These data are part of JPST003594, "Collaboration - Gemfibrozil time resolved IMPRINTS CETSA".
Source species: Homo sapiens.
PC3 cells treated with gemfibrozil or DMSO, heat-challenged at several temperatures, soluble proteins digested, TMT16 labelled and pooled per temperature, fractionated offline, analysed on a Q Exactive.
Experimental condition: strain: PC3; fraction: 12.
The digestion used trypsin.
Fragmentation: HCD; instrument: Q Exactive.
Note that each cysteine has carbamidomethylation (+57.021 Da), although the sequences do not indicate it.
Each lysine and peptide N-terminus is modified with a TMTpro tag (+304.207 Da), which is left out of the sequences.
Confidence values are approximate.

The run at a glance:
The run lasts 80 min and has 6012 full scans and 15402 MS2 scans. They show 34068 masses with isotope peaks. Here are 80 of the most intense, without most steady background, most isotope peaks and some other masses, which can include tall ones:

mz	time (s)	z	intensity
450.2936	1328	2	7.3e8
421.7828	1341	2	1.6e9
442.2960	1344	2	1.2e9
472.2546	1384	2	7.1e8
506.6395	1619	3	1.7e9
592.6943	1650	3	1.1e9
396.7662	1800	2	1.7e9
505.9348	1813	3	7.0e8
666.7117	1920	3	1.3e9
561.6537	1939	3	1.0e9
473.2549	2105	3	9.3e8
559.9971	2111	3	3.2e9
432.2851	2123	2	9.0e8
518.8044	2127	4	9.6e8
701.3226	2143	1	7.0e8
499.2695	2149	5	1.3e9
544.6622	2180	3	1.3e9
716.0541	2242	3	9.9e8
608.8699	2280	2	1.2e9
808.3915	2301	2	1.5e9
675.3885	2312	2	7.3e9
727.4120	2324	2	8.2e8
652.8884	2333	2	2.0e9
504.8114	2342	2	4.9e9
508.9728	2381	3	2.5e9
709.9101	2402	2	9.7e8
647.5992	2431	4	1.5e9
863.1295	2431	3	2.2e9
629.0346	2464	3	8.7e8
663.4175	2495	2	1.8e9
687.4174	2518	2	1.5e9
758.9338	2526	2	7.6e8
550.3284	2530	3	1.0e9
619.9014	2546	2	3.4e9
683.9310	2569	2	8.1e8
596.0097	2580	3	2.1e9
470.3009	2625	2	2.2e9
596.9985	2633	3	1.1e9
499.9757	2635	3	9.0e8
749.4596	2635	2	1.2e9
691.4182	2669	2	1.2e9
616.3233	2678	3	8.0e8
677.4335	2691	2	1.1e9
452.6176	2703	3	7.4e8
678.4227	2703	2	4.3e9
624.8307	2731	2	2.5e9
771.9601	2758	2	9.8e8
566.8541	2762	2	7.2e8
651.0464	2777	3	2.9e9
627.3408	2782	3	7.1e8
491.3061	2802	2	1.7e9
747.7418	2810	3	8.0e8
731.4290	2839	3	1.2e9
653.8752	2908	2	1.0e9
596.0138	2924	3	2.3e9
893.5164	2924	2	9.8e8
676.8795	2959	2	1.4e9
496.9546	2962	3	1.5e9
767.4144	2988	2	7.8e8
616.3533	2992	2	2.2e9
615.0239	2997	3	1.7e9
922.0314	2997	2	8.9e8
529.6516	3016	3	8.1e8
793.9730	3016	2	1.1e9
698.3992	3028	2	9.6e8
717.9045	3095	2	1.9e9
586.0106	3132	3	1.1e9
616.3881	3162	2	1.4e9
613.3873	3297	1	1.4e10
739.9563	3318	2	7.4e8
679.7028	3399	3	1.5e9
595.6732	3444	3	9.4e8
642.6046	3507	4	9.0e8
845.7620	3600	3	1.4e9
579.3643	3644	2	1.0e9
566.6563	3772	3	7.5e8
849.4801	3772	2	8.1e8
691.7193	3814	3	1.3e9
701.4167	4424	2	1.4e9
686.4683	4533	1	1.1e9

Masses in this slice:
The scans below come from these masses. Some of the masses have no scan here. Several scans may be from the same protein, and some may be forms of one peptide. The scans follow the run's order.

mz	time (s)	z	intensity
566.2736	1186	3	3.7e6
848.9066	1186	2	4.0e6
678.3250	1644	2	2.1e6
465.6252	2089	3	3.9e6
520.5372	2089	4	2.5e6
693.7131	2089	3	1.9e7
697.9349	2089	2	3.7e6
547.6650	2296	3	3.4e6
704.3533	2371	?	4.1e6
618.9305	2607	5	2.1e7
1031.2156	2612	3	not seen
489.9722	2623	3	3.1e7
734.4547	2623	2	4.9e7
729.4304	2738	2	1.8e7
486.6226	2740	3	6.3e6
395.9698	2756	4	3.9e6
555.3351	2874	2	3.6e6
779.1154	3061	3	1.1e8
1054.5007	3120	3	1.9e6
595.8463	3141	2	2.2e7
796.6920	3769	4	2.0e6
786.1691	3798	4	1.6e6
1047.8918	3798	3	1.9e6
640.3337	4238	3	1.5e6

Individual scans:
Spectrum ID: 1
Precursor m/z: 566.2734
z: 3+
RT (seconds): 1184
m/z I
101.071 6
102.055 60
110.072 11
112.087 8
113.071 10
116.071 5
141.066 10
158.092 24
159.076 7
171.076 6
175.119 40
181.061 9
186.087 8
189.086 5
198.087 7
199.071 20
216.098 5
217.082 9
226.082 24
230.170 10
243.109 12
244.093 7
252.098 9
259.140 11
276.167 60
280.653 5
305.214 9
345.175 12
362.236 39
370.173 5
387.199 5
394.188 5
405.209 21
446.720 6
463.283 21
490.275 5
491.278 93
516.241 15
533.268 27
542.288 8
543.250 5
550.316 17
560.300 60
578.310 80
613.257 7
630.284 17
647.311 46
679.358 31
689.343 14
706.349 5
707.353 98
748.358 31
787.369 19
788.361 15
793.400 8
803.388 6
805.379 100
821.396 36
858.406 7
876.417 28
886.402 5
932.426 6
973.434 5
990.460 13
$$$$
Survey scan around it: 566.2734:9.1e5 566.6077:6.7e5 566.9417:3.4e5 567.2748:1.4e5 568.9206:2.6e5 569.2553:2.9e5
Match: GESENAGTNQETR (confidence 0.99)
Protein: Serine/arginine-rich splicing factor 4 (SRSF4, Q08170)
Annotation: 101.071 [immonium Q], 102.055 [immonium E], 112.087 [immonium R-NH3], 141.066 [internal GT-H2O], 158.092 [y1-NH3], 159.076 [internal GT], 175.119 [y1], 186.087 [internal NA], 189.086 [internal ES-CO], 198.087 [internal TN-H2O], 199.071 [internal ES-H2O], 216.098 [internal TN], 217.082 [internal ES], 226.082 [internal EN-H2O], 243.109 [internal NQ], 244.093 [internal EN], 259.140 [y2-NH3], 276.167 [y2], 305.214 [cleaved tag], 362.236 [b1], 387.199 [y3-H2O], 394.188 [y7-H2O++], 405.209 [y3], 463.283 [a2], 491.278 [b2], 516.241 [y4-NH3], 533.268 [y4], 550.316 [a3], 560.300 [b3-H2O], 578.310 [b3], 630.284 [y5-NH3], 647.311 [y5], 679.358 [a4], 689.343 [b4-H2O], 707.353 [b4], 748.358 [y6], 787.369 [y7-H2O], 788.361 [y7-NH3], 793.400 [a5], 803.388 [b5-H2O], 805.379 [y7], 821.396 [b5], 858.406 [y8-H2O], 876.417 [y8], 932.426 [b7-NH3], 973.434 [y9-NH3], 990.460 [y9]

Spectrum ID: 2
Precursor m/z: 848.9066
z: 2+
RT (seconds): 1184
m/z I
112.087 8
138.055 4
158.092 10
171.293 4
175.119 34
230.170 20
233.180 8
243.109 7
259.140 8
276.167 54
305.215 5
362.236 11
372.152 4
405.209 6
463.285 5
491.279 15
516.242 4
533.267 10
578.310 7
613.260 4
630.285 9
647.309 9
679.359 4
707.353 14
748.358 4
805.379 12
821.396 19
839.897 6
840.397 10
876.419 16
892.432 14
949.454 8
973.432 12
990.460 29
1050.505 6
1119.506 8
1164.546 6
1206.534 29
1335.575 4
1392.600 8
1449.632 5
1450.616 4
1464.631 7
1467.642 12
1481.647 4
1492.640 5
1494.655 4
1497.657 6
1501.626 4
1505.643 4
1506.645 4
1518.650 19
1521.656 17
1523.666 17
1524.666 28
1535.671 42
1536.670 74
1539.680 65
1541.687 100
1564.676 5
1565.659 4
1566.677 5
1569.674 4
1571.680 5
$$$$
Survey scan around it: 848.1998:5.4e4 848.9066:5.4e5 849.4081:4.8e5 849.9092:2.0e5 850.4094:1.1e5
The same neutral mass as scan 1, at another charge and at about the same time. Recurring here: scan 1's y2, y3, y4, y5, y6, y7, y8 and y9.
Match: GESENAGTNQETR (confidence 0.99)
Protein: Serine/arginine-rich splicing factor 4 (SRSF4, Q08170)
Annotation: 112.087 [immonium R-NH3], 158.092 [y1-NH3], 175.119 [y1], 243.109 [internal NQ], 259.140 [y2-NH3], 276.167 [y2], 305.215 [cleaved tag], 362.236 [b1], 372.152 [internal NQE], 405.209 [y3], 463.285 [a2], 491.279 [b2], 516.242 [y4-NH3], 533.267 [y4], 578.310 [b3], 630.285 [y5-NH3], 647.309 [y5], 679.359 [a4], 707.353 [b4], 748.358 [y6], 805.379 [y7], 821.396 [b5], 839.897 [precursor-H2O++], 840.397 [precursor-NH3++], 876.419 [y8], 892.432 [b6], 949.454 [b7], 973.432 [y9-NH3], 990.460 [y9], 1050.505 [b8], 1119.506 [y10], 1164.546 [b9], 1206.534 [y11], 1335.575 [y12]

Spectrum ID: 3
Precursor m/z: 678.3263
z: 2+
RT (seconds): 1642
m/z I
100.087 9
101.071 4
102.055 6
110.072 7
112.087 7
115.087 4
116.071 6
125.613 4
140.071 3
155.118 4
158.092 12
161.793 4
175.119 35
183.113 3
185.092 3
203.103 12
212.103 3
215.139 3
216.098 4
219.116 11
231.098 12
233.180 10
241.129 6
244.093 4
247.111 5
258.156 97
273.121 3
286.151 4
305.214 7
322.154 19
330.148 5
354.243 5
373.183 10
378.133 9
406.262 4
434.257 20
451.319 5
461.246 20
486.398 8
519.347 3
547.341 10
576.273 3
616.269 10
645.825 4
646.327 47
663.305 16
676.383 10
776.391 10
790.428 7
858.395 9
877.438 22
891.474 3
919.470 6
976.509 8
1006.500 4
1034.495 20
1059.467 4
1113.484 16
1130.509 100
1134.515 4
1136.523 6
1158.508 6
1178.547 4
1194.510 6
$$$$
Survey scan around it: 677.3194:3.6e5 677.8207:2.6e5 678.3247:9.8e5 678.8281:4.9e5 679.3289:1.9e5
Match: EIENEDM(+15.99)R (confidence 0.99)
Protein: Protein diaphanous homolog 1 (DIAPH1, O60610)
Annotation: 102.055 [immonium E], 112.087 [immonium R-NH3], 158.092 [y1-NH3], 175.119 [y1], 258.156 [y2-CH4SO], 305.214 [cleaved tag], 322.154 [y2], 373.183 [y3-CH4SO], 406.262 [a1], 434.257 [b1], 519.347 [a2], 547.341 [b2], 616.269 [y5-CH4SO], 646.327 [precursor-CH4SO++], 676.383 [b3], 790.428 [b4], 858.395 [y7-CH4SO], 891.474 [a5], 919.470 [b5], 1006.500 [a6], 1034.495 [b6]

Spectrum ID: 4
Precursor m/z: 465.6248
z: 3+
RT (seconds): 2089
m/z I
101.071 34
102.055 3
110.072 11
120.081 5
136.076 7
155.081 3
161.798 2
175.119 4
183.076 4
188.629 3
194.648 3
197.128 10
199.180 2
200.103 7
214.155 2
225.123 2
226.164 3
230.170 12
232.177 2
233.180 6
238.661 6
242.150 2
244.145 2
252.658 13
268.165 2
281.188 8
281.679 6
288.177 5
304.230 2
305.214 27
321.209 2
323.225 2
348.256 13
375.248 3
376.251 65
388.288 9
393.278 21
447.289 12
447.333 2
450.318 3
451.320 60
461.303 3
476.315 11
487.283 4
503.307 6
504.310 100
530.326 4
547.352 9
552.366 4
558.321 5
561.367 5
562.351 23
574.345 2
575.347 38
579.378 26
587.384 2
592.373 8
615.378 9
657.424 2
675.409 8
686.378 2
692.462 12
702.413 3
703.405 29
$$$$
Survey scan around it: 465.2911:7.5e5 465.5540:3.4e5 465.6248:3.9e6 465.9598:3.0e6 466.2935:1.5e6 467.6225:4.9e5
Match: AQAQLQK (confidence 0.99)
Protein: Coiled-coil domain-containing protein 50 (CCDC50, Q8IVM0) (or a close relative)
Annotation: 101.071 [immonium Q], 200.103 [internal QA], 214.155 [internal QL-CO], 226.164 [y1++], 242.150 [internal QL], 281.679 [y2-NH3++], 305.214 [cleaved tag], 348.256 [a1], 376.251 [b1], 451.320 [y1], 476.315 [a2], 487.283 [b2-NH3], 504.310 [b2], 547.352 [a3], 558.321 [b3-NH3], 561.367 [y2-H2O], 562.351 [y2-NH3], 575.347 [b3], 579.378 [y2], 675.409 [a4], 686.378 [b4-NH3], 692.462 [y3], 703.405 [b4]

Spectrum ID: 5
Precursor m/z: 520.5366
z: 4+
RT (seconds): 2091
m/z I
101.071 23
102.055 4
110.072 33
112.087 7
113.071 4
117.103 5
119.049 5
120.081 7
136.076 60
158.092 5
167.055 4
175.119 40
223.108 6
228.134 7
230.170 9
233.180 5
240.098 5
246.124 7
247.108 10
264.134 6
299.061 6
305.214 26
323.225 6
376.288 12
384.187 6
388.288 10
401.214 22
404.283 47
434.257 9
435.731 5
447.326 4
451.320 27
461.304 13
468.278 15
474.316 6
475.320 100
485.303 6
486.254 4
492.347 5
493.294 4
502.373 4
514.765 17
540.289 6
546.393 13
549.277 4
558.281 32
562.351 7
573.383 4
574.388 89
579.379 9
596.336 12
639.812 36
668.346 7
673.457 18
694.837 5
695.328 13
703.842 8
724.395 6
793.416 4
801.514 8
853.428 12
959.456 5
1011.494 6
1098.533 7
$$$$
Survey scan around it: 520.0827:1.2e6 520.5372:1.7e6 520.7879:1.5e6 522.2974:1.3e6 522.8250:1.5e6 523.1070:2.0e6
Match: VAVVQYSGTGQQRPER (confidence 0.99)
Protein: Collagen alpha-1(VI) chain (COL6A1, P12109)
Annotation: 101.071 [immonium Q], 102.055 [immonium E], 112.087 [immonium R-NH3], 136.076 [immonium Y], 158.092 [y1-NH3], 175.119 [y1], 228.134 [internal VQ], 305.214 [cleaved tag], 376.288 [a1], 384.187 [y3-NH3], 401.214 [y3], 404.283 [b1], 435.731 [y7++], 447.326 [a2], 475.320 [b2], 486.254 [y8++], 514.765 [y9++], 540.289 [y4-NH3], 546.393 [a3], 549.277 [y10-H2O++], 558.281 [y10++], 574.388 [b3], 639.812 [y11++], 668.346 [y5-NH3], 673.457 [b4], 694.837 [y12-H2O++], 695.328 [y12-NH3++], 703.842 [y12++], 801.514 [b5], 853.428 [y7-NH3], 1011.494 [y9-NH3], 1098.533 [y10-NH3]

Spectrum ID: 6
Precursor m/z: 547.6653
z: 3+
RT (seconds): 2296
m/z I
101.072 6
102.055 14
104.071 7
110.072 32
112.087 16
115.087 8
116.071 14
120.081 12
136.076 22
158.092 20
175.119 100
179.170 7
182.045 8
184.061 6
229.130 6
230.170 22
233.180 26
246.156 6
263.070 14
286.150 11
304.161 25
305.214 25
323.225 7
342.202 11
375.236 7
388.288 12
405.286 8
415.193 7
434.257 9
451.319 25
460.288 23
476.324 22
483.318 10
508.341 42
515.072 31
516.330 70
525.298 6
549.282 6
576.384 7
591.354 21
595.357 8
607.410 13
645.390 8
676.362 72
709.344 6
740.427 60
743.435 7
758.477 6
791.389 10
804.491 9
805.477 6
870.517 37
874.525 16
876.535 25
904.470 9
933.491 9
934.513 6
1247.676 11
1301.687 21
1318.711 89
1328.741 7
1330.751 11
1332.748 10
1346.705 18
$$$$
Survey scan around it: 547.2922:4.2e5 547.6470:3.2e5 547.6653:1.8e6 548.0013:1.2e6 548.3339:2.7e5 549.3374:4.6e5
Match: KLDSELTAR (confidence 0.99)
Protein: Protein diaphanous homolog 1 (DIAPH1, O60610)
Annotation: 102.055 [immonium E], 112.087 [immonium R-NH3], 158.092 [y1-NH3], 175.119 [y1], 229.130 [y2-NH3], 246.156 [y2], 305.214 [cleaved tag], 460.288 [y4], 483.318 [b3++], 591.354 [b5++], 676.362 [y6], 791.389 [y7], 904.470 [y8]

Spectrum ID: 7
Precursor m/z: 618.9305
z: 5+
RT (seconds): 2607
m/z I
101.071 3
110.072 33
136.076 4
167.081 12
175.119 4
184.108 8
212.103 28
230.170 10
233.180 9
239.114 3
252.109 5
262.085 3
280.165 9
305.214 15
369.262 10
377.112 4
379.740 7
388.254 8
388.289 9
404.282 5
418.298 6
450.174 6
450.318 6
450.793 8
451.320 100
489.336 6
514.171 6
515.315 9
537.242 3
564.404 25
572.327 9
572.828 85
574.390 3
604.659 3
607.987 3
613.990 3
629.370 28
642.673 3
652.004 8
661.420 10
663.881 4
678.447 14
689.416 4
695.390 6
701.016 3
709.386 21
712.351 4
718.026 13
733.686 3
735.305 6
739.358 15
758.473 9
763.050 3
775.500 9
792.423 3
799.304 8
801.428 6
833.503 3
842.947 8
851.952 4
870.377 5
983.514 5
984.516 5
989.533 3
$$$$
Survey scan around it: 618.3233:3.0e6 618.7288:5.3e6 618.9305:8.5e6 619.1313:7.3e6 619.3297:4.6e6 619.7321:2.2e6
Match: KYEDICPSTHNM(+15.99)DVPNIK at M+1 (confidence 0.99)
Protein: Eukaryotic translation initiation factor 5A-1 (EIF5A, P63241) (or a close relative)
Annotation: 110.072 [immonium H], 136.076 [immonium Y], 184.108 [internal PN-CO], 212.103 [internal PN], 239.114 [internal TH], 252.109 [internal HN], 262.085 [internal NM(+15.99)], 305.214 [cleaved tag], 369.262 [b1++], 377.112 [internal NM(+15.99)D], 379.740 [y4-NH3++], 388.254 [y4++], 450.793 [b2++], 451.320 [y1], 514.171 [internal HNM(+15.99)D], 515.315 [b3++], 537.242 [internal PSTHN], 564.404 [y2], 572.828 [b4++], 613.990 [b10+++], 629.370 [b5++], 652.004 [b11+++], 661.420 [y3-NH3], 678.447 [y3], 701.016 [b12+++], 709.386 [b6++], 739.358 [b13+++], 758.473 [y4-NH3], 775.500 [y4], 792.423 [b8-H2O++], 801.428 [b8++], 842.947 [b9-H2O++], 851.952 [b9++]

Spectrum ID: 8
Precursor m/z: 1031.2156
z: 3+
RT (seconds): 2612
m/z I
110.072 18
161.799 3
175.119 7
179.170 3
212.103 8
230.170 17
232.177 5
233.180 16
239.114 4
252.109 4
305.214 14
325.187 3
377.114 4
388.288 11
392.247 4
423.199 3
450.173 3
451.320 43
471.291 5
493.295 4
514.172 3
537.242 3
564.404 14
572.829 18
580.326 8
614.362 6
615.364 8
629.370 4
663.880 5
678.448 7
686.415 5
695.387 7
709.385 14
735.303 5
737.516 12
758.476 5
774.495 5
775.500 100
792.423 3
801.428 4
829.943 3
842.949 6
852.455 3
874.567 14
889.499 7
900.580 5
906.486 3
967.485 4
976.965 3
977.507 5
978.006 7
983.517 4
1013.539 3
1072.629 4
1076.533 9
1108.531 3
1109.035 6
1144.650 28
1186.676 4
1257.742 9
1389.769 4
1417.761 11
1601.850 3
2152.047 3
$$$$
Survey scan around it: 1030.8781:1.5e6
Match: KYEDICPSTHNM(+15.99)DVPNIK at M+2 (confidence 0.99)
Protein: Eukaryotic translation initiation factor 5A-1 (EIF5A, P63241) (or a close relative)
Annotation: 110.072 [immonium H], 212.103 [internal PN], 239.114 [internal TH], 252.109 [internal HN], 305.214 [cleaved tag], 325.187 [internal PNI], 377.114 [internal NM(+15.99)D], 423.199 [internal PSTH], 451.320 [y1], 514.172 [internal HNM(+15.99)D], 537.242 [internal PSTHN], 564.404 [y2], 572.829 [b4++], 629.370 [b5++], 678.448 [y3], 709.385 [b6++], 737.516 [b1], 758.476 [y4-NH3], 775.500 [y4], 792.423 [b8-H2O++], 801.428 [b8++], 842.949 [b9-H2O++], 874.567 [y5], 900.580 [b2], 977.507 [b11++], 978.006 [b11++ isotope], 1072.629 [y7-CH4SO], 1108.531 [b13++], 1109.035 [b13++ isotope], 1144.650 [b4], 1186.676 [y8-CH4SO], 1257.742 [b5], 1389.769 [a6], 1417.761 [b6], 1601.850 [b8]

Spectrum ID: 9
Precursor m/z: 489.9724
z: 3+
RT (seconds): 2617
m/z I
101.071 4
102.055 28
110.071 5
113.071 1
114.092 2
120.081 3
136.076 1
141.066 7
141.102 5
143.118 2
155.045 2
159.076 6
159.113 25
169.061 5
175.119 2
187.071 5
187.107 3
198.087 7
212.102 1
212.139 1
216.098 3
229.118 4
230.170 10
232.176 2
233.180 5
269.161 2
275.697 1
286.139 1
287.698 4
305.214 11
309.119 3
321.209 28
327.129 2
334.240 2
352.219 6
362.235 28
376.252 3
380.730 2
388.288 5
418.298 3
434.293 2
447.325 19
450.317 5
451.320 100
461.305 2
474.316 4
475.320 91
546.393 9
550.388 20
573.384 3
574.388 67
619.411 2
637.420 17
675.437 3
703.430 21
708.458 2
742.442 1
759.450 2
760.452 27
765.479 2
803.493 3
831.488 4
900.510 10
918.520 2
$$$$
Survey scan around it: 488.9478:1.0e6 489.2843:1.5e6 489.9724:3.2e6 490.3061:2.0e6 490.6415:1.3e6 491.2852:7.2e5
Match: GLVEGASVK (confidence 0.99)
Protein: Nestin (NES, P48681)
Annotation: 102.055 [immonium E], 141.066 [internal AS-H2O], 159.076 [internal AS], 159.113 [internal SV-CO], 169.061 [internal EG-H2O], 187.071 [internal EG], 187.107 [internal SV], 198.087 [internal GAS-H2O], 216.098 [internal GAS], 229.118 [internal VE], 275.697 [y2++], 286.139 [internal VEG], 305.214 [cleaved tag], 334.240 [a1], 362.235 [b1], 434.293 [y1-NH3], 447.325 [a2], 451.320 [y1], 475.320 [b2], 546.393 [a3], 550.388 [y2], 574.388 [b3], 619.411 [y3-H2O], 637.420 [y3], 675.437 [a4], 703.430 [b4], 708.458 [y4], 742.442 [b5-H2O], 760.452 [b5], 765.479 [y5], 803.493 [a6], 831.488 [b6], 900.510 [b7-H2O], 918.520 [b7]

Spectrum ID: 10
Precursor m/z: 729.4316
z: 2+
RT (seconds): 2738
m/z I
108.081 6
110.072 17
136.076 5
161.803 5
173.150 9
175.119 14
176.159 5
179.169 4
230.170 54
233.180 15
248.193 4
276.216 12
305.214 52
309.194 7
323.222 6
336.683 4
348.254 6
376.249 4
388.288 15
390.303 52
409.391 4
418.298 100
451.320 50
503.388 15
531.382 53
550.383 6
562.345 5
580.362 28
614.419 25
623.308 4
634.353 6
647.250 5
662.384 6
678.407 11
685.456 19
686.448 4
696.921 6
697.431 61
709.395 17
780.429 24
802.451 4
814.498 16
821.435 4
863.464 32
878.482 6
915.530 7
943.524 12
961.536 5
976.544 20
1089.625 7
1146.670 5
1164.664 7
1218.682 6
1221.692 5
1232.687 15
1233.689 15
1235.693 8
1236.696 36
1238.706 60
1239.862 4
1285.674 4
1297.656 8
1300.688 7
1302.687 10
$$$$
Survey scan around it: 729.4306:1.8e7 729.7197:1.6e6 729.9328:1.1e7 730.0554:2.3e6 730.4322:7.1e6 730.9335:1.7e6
Match: LLM(+15.99)AEEK (confidence 0.95)
Protein: Coiled-coil domain-containing protein 50 (CCDC50, Q8IVM0) (or a close relative)
Annotation: 305.214 [cleaved tag], 390.303 [a1], 418.298 [b1], 451.320 [y1], 503.388 [a2], 531.382 [b2], 562.345 [y2-H2O], 580.362 [y2], 614.419 [b3-CH4SO], 678.407 [b3], 685.456 [b4-CH4SO], 709.395 [y3], 780.429 [y4], 814.498 [b5-CH4SO], 878.482 [b5]

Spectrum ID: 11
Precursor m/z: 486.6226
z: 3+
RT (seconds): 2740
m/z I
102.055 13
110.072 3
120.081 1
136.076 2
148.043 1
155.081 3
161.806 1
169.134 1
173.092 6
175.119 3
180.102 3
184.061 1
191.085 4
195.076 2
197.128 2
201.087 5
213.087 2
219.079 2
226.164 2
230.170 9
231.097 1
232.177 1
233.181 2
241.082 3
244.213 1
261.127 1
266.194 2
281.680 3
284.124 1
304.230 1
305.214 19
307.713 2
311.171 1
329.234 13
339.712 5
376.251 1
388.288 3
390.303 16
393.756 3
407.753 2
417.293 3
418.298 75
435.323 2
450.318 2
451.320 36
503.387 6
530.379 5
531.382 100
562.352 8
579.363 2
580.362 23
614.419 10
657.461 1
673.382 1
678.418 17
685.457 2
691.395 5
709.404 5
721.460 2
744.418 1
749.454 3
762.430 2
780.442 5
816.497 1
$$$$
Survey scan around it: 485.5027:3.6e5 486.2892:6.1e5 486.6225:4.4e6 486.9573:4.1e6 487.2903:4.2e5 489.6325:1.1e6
Same neutral mass as scan 10, at another charge and at about the same time. Shared peaks include scan 10's b1, b2, b3, y1, y2, y3 and y4.
Match: LLM(+15.99)AEEK (confidence 0.95)
Protein: Coiled-coil domain-containing protein 50 (CCDC50, Q8IVM0) (or a close relative)
Annotation: 102.055 [immonium E], 173.092 [internal AE-CO], 191.085 [internal M(+15.99)A-CO], 201.087 [internal AE], 219.079 [internal M(+15.99)A], 226.164 [y1++], 261.127 [internal LM(+15.99)], 281.680 [y2-H2O++], 305.214 [cleaved tag], 390.303 [a1], 418.298 [b1], 451.320 [y1], 503.387 [a2], 531.382 [b2], 562.352 [y2-H2O], 580.362 [y2], 614.419 [b3-CH4SO], 678.418 [b3], 685.457 [b4-CH4SO], 691.395 [y3-H2O], 709.404 [y3], 721.460 [a4], 749.454 [b4], 762.430 [y4-H2O], 780.442 [y4]

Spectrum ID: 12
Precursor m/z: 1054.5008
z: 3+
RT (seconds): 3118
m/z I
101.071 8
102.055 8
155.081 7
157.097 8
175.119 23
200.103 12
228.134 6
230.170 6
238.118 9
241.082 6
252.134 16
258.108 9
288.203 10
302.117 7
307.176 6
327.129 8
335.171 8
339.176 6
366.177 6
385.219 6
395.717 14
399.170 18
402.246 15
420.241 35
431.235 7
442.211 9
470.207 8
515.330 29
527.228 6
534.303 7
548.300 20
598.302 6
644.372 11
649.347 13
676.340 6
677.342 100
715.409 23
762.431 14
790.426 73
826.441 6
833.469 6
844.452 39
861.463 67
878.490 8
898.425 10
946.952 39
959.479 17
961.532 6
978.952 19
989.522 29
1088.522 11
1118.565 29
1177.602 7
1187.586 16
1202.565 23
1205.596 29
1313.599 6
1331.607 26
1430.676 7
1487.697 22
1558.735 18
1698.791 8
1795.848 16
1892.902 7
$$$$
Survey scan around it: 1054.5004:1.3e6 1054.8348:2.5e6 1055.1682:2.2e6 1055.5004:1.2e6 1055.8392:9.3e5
Match: DQELAQESPPGM(+15.99)AGVENEDEAELNLR (confidence 0.98)
Protein: Nestin (NES, P48681)
Annotation: 101.071 [immonium Q], 102.055 [immonium E], 155.081 [internal PG], 157.097 [internal GV], 175.119 [y1], 200.103 [internal AQ], 228.134 [internal LN], 252.134 [internal PPG], 258.108 [internal QE], 288.203 [y2], 302.117 [internal PGM(+15.99)], 385.219 [y3-NH3], 399.170 [internal PPGM(+15.99)], 402.246 [y3], 420.241 [b1], 470.207 [internal PPGM(+15.99)A], 515.330 [y4], 527.228 [internal PPGM(+15.99)AG], 548.300 [b2], 644.372 [y5], 649.347 [a3], 677.342 [b3], 715.409 [y6], 762.431 [a4], 790.426 [b4], 826.441 [y7-H2O], 833.469 [a5], 844.452 [y7], 861.463 [b5], 946.952 [y18-CH4SO++], 959.479 [y8], 961.532 [a6], 978.952 [y18++], 989.522 [b6], 1088.522 [y9], 1118.565 [b7], 1177.602 [a8], 1187.586 [b8-H2O], 1202.565 [y10], 1205.596 [b8], 1313.599 [y11-H2O], 1331.607 [y11], 1430.676 [y12], 1487.697 [y13], 1558.735 [y14], 1698.791 [y16-CH4SO], 1795.848 [y17-CH4SO], 1892.902 [y18-CH4SO]

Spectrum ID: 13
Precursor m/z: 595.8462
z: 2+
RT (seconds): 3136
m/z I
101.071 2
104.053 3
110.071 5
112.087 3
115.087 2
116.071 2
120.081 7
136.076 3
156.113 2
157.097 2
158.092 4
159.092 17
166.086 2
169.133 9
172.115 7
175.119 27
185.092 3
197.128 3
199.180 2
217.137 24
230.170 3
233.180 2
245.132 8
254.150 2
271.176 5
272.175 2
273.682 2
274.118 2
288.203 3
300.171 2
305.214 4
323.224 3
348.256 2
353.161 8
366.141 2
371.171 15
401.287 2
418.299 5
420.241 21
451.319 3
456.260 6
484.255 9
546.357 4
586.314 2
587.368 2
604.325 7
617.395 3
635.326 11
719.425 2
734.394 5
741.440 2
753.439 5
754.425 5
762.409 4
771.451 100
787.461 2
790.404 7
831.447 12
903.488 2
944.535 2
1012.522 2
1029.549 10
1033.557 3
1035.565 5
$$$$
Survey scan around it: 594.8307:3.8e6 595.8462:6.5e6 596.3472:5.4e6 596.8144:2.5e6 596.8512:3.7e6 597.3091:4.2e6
Match: unknown

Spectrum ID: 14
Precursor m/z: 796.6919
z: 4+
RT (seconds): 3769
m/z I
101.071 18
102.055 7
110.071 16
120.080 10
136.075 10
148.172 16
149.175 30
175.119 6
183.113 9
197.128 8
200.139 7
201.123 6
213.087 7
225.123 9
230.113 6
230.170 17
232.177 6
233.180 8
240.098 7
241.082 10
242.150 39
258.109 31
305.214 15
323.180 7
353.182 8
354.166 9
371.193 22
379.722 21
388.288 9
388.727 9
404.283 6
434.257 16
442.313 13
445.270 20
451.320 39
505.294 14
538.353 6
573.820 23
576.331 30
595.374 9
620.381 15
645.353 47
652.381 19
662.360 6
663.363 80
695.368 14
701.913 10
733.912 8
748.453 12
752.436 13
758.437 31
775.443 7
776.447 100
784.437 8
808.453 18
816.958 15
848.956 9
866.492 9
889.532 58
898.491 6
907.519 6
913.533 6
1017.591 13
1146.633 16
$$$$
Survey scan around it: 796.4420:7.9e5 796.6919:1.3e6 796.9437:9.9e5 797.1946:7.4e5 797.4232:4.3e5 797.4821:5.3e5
Match: EAASILQELQVETYGSM(+15.99)EKK at M+1 (confidence 0.99)
Protein: 26S proteasome non-ATPase regulatory subunit 12 (PSMD12, O00232)
Annotation: 101.071 [immonium Q], 102.055 [immonium E], 136.075 [immonium Y], 183.113 [internal SI-H2O], 201.123 [internal SI], 230.113 [internal AAS], 240.098 [internal QE-H2O], 242.150 [internal LQ], 258.109 [internal QE], 305.214 [cleaved tag], 353.182 [internal LQE-H2O], 371.193 [internal LQE], 434.257 [b1], 442.313 [y2++], 451.320 [y1], 505.294 [b2], 576.331 [b3], 620.381 [y6-CH4SO++], 645.353 [b4-H2O], 652.381 [y6++], 663.363 [b4], 701.913 [y7-CH4SO++], 733.912 [y7++], 748.453 [a5], 752.436 [y8-CH4SO++], 758.437 [b5-H2O], 776.447 [b5], 784.437 [y8++], 816.958 [y9-CH4SO++], 848.956 [y9++], 866.492 [y10-CH4SO++], 889.532 [b6], 898.491 [y10++], 1017.591 [b7], 1146.633 [b8]

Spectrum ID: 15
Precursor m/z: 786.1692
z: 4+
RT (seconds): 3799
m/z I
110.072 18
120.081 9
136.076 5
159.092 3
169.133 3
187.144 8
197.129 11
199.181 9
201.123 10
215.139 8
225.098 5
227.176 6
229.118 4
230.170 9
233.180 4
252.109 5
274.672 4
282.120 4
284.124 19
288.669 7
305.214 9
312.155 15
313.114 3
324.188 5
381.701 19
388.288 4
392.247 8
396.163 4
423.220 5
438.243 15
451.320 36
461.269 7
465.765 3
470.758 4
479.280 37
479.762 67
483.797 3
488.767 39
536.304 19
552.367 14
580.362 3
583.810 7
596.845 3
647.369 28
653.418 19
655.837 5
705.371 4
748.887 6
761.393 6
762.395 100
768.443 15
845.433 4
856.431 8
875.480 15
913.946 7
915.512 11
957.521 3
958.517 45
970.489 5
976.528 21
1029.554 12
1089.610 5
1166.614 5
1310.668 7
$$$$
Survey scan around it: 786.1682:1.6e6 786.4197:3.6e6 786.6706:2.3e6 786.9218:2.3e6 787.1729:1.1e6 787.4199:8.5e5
Match: SSPADITILLDGSASVGSHNFDTTK (confidence 0.99)
Protein: Collagen alpha-1(VI) chain (COL6A1, P12109)
Annotation: 110.072 [immonium H], 120.081 [immonium F], 187.144 [internal IT-CO], 197.129 [internal IT-H2O], 199.181 [internal IL-CO], 201.123 [internal DI-CO], 215.139 [internal IT], 225.098 [internal SH], 227.176 [internal IL], 229.118 [internal DI], 252.109 [internal HN], 282.120 [internal GSH], 284.124 [internal PAD], 305.214 [cleaved tag], 392.247 [b1], 396.163 [internal GSHN], 451.320 [y1], 461.269 [b2-H2O], 479.280 [b2], 552.367 [y2], 583.810 [y7++], 647.369 [b4], 653.418 [y3], 655.837 [y9++], 705.371 [y10++], 748.887 [y11++], 762.395 [b5], 768.443 [y4], 856.431 [y14++], 875.480 [b6], 913.946 [y15++], 915.512 [y5], 958.517 [b7-H2O], 970.489 [y16++], 976.528 [b7], 1029.554 [y6], 1089.610 [b8], 1166.614 [y7], 1310.668 [y9]

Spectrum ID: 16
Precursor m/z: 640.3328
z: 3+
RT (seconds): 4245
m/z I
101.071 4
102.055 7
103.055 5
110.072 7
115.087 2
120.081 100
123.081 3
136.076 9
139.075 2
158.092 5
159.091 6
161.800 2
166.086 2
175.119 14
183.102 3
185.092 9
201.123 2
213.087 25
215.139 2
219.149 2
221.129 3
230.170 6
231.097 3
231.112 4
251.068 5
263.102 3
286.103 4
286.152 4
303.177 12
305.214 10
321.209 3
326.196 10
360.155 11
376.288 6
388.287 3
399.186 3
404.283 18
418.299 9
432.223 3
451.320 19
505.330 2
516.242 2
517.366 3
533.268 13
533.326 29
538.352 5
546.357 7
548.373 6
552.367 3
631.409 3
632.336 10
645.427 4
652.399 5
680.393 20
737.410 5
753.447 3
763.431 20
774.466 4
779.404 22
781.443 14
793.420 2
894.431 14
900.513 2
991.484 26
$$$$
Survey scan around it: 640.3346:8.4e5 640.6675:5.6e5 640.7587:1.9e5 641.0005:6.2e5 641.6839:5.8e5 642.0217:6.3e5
Match: VEFTFPDFVTEGAR (confidence 0.99)
Protein: Aurora kinase A (AURKA, O14965)
Annotation: 102.055 [immonium E], 120.081 [immonium F], 158.092 [y1-NH3], 175.119 [y1], 185.092 [internal PD-CO], 201.123 [internal VT], 213.087 [internal PD], 231.097 [internal TE], 263.102 [internal DF], 286.152 [y3-NH3], 303.177 [y3], 305.214 [cleaved tag], 360.155 [internal FPD], 376.288 [a1], 404.283 [b1], 432.223 [y4], 505.330 [a2], 516.242 [y5-NH3], 533.268 [y5], 533.326 [b2], 632.336 [y6], 652.399 [a3], 680.393 [b3], 753.447 [a4], 763.431 [b4-H2O], 779.404 [y7], 781.443 [b4], 894.431 [y8], 991.484 [y9]

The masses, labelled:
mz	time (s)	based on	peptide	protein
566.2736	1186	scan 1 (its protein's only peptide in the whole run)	GESENAGTNQETR	SRSF4 (rests on one peptide)
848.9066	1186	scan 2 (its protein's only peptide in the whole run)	GESENAGTNQETR	SRSF4 (rests on one peptide)
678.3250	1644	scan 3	EIENEDM(+15.99)R	DIAPH1
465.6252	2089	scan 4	AQAQLQK	CCDC50 (or a close relative)
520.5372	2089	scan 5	VAVVQYSGTGQQRPER	COL6A1
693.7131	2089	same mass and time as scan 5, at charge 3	VAVVQYSGTGQQRPER	COL6A1
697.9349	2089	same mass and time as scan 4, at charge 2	AQAQLQK	CCDC50 (or a close relative)
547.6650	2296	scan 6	KLDSELTAR	DIAPH1
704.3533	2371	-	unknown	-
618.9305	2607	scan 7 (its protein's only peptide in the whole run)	KYEDICPSTHNM(+15.99)DVPNIK at M+1	EIF5A (or a close relative) (rests on one peptide)
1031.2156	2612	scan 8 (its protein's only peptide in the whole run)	KYEDICPSTHNM(+15.99)DVPNIK at M+2	EIF5A (or a close relative) (rests on one peptide)
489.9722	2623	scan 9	GLVEGASVK	NES
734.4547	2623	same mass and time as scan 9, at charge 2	GLVEGASVK	NES
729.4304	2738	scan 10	LLM(+15.99)AEEK	CCDC50 (or a close relative)
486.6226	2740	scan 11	LLM(+15.99)AEEK	CCDC50 (or a close relative)
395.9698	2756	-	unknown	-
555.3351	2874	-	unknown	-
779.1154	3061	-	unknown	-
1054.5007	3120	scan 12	DQELAQESPPGM(+15.99)AGVENEDEAELNLR	NES
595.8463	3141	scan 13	unknown	-
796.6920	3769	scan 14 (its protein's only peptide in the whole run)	EAASILQELQVETYGSM(+15.99)EKK at M+1	PSMD12 (rests on one peptide)
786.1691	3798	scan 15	SSPADITILLDGSASVGSHNFDTTK	COL6A1
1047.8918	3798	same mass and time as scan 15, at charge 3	SSPADITILLDGSASVGSHNFDTTK	COL6A1
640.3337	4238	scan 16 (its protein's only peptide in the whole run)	VEFTFPDFVTEGAR	AURKA (rests on one peptide)

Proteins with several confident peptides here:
- Scans 3 and 6: 2 peptides of Protein diaphanous homolog 1 (DIAPH1, O60610). These scans cover residues 352-359 and 487-495 of its 1272 residues.
- Scans 4, 10 and 11: 2 peptides of Coiled-coil domain-containing protein 50 (CCDC50, Q8IVM0). These scans cover residues 69-75 and 208-214 of its 306 residues. Each could also come from a close relative.
- Scans 5 and 15: 2 peptides of Collagen alpha-1(VI) chain (COL6A1, P12109). These scans cover residues 825-849 and 873-888 of its 1028 residues.
- Scans 9 and 12: 2 peptides of Nestin (NES, P48681). These scans cover residues 958-983 and 1024-1032 of its 1621 residues.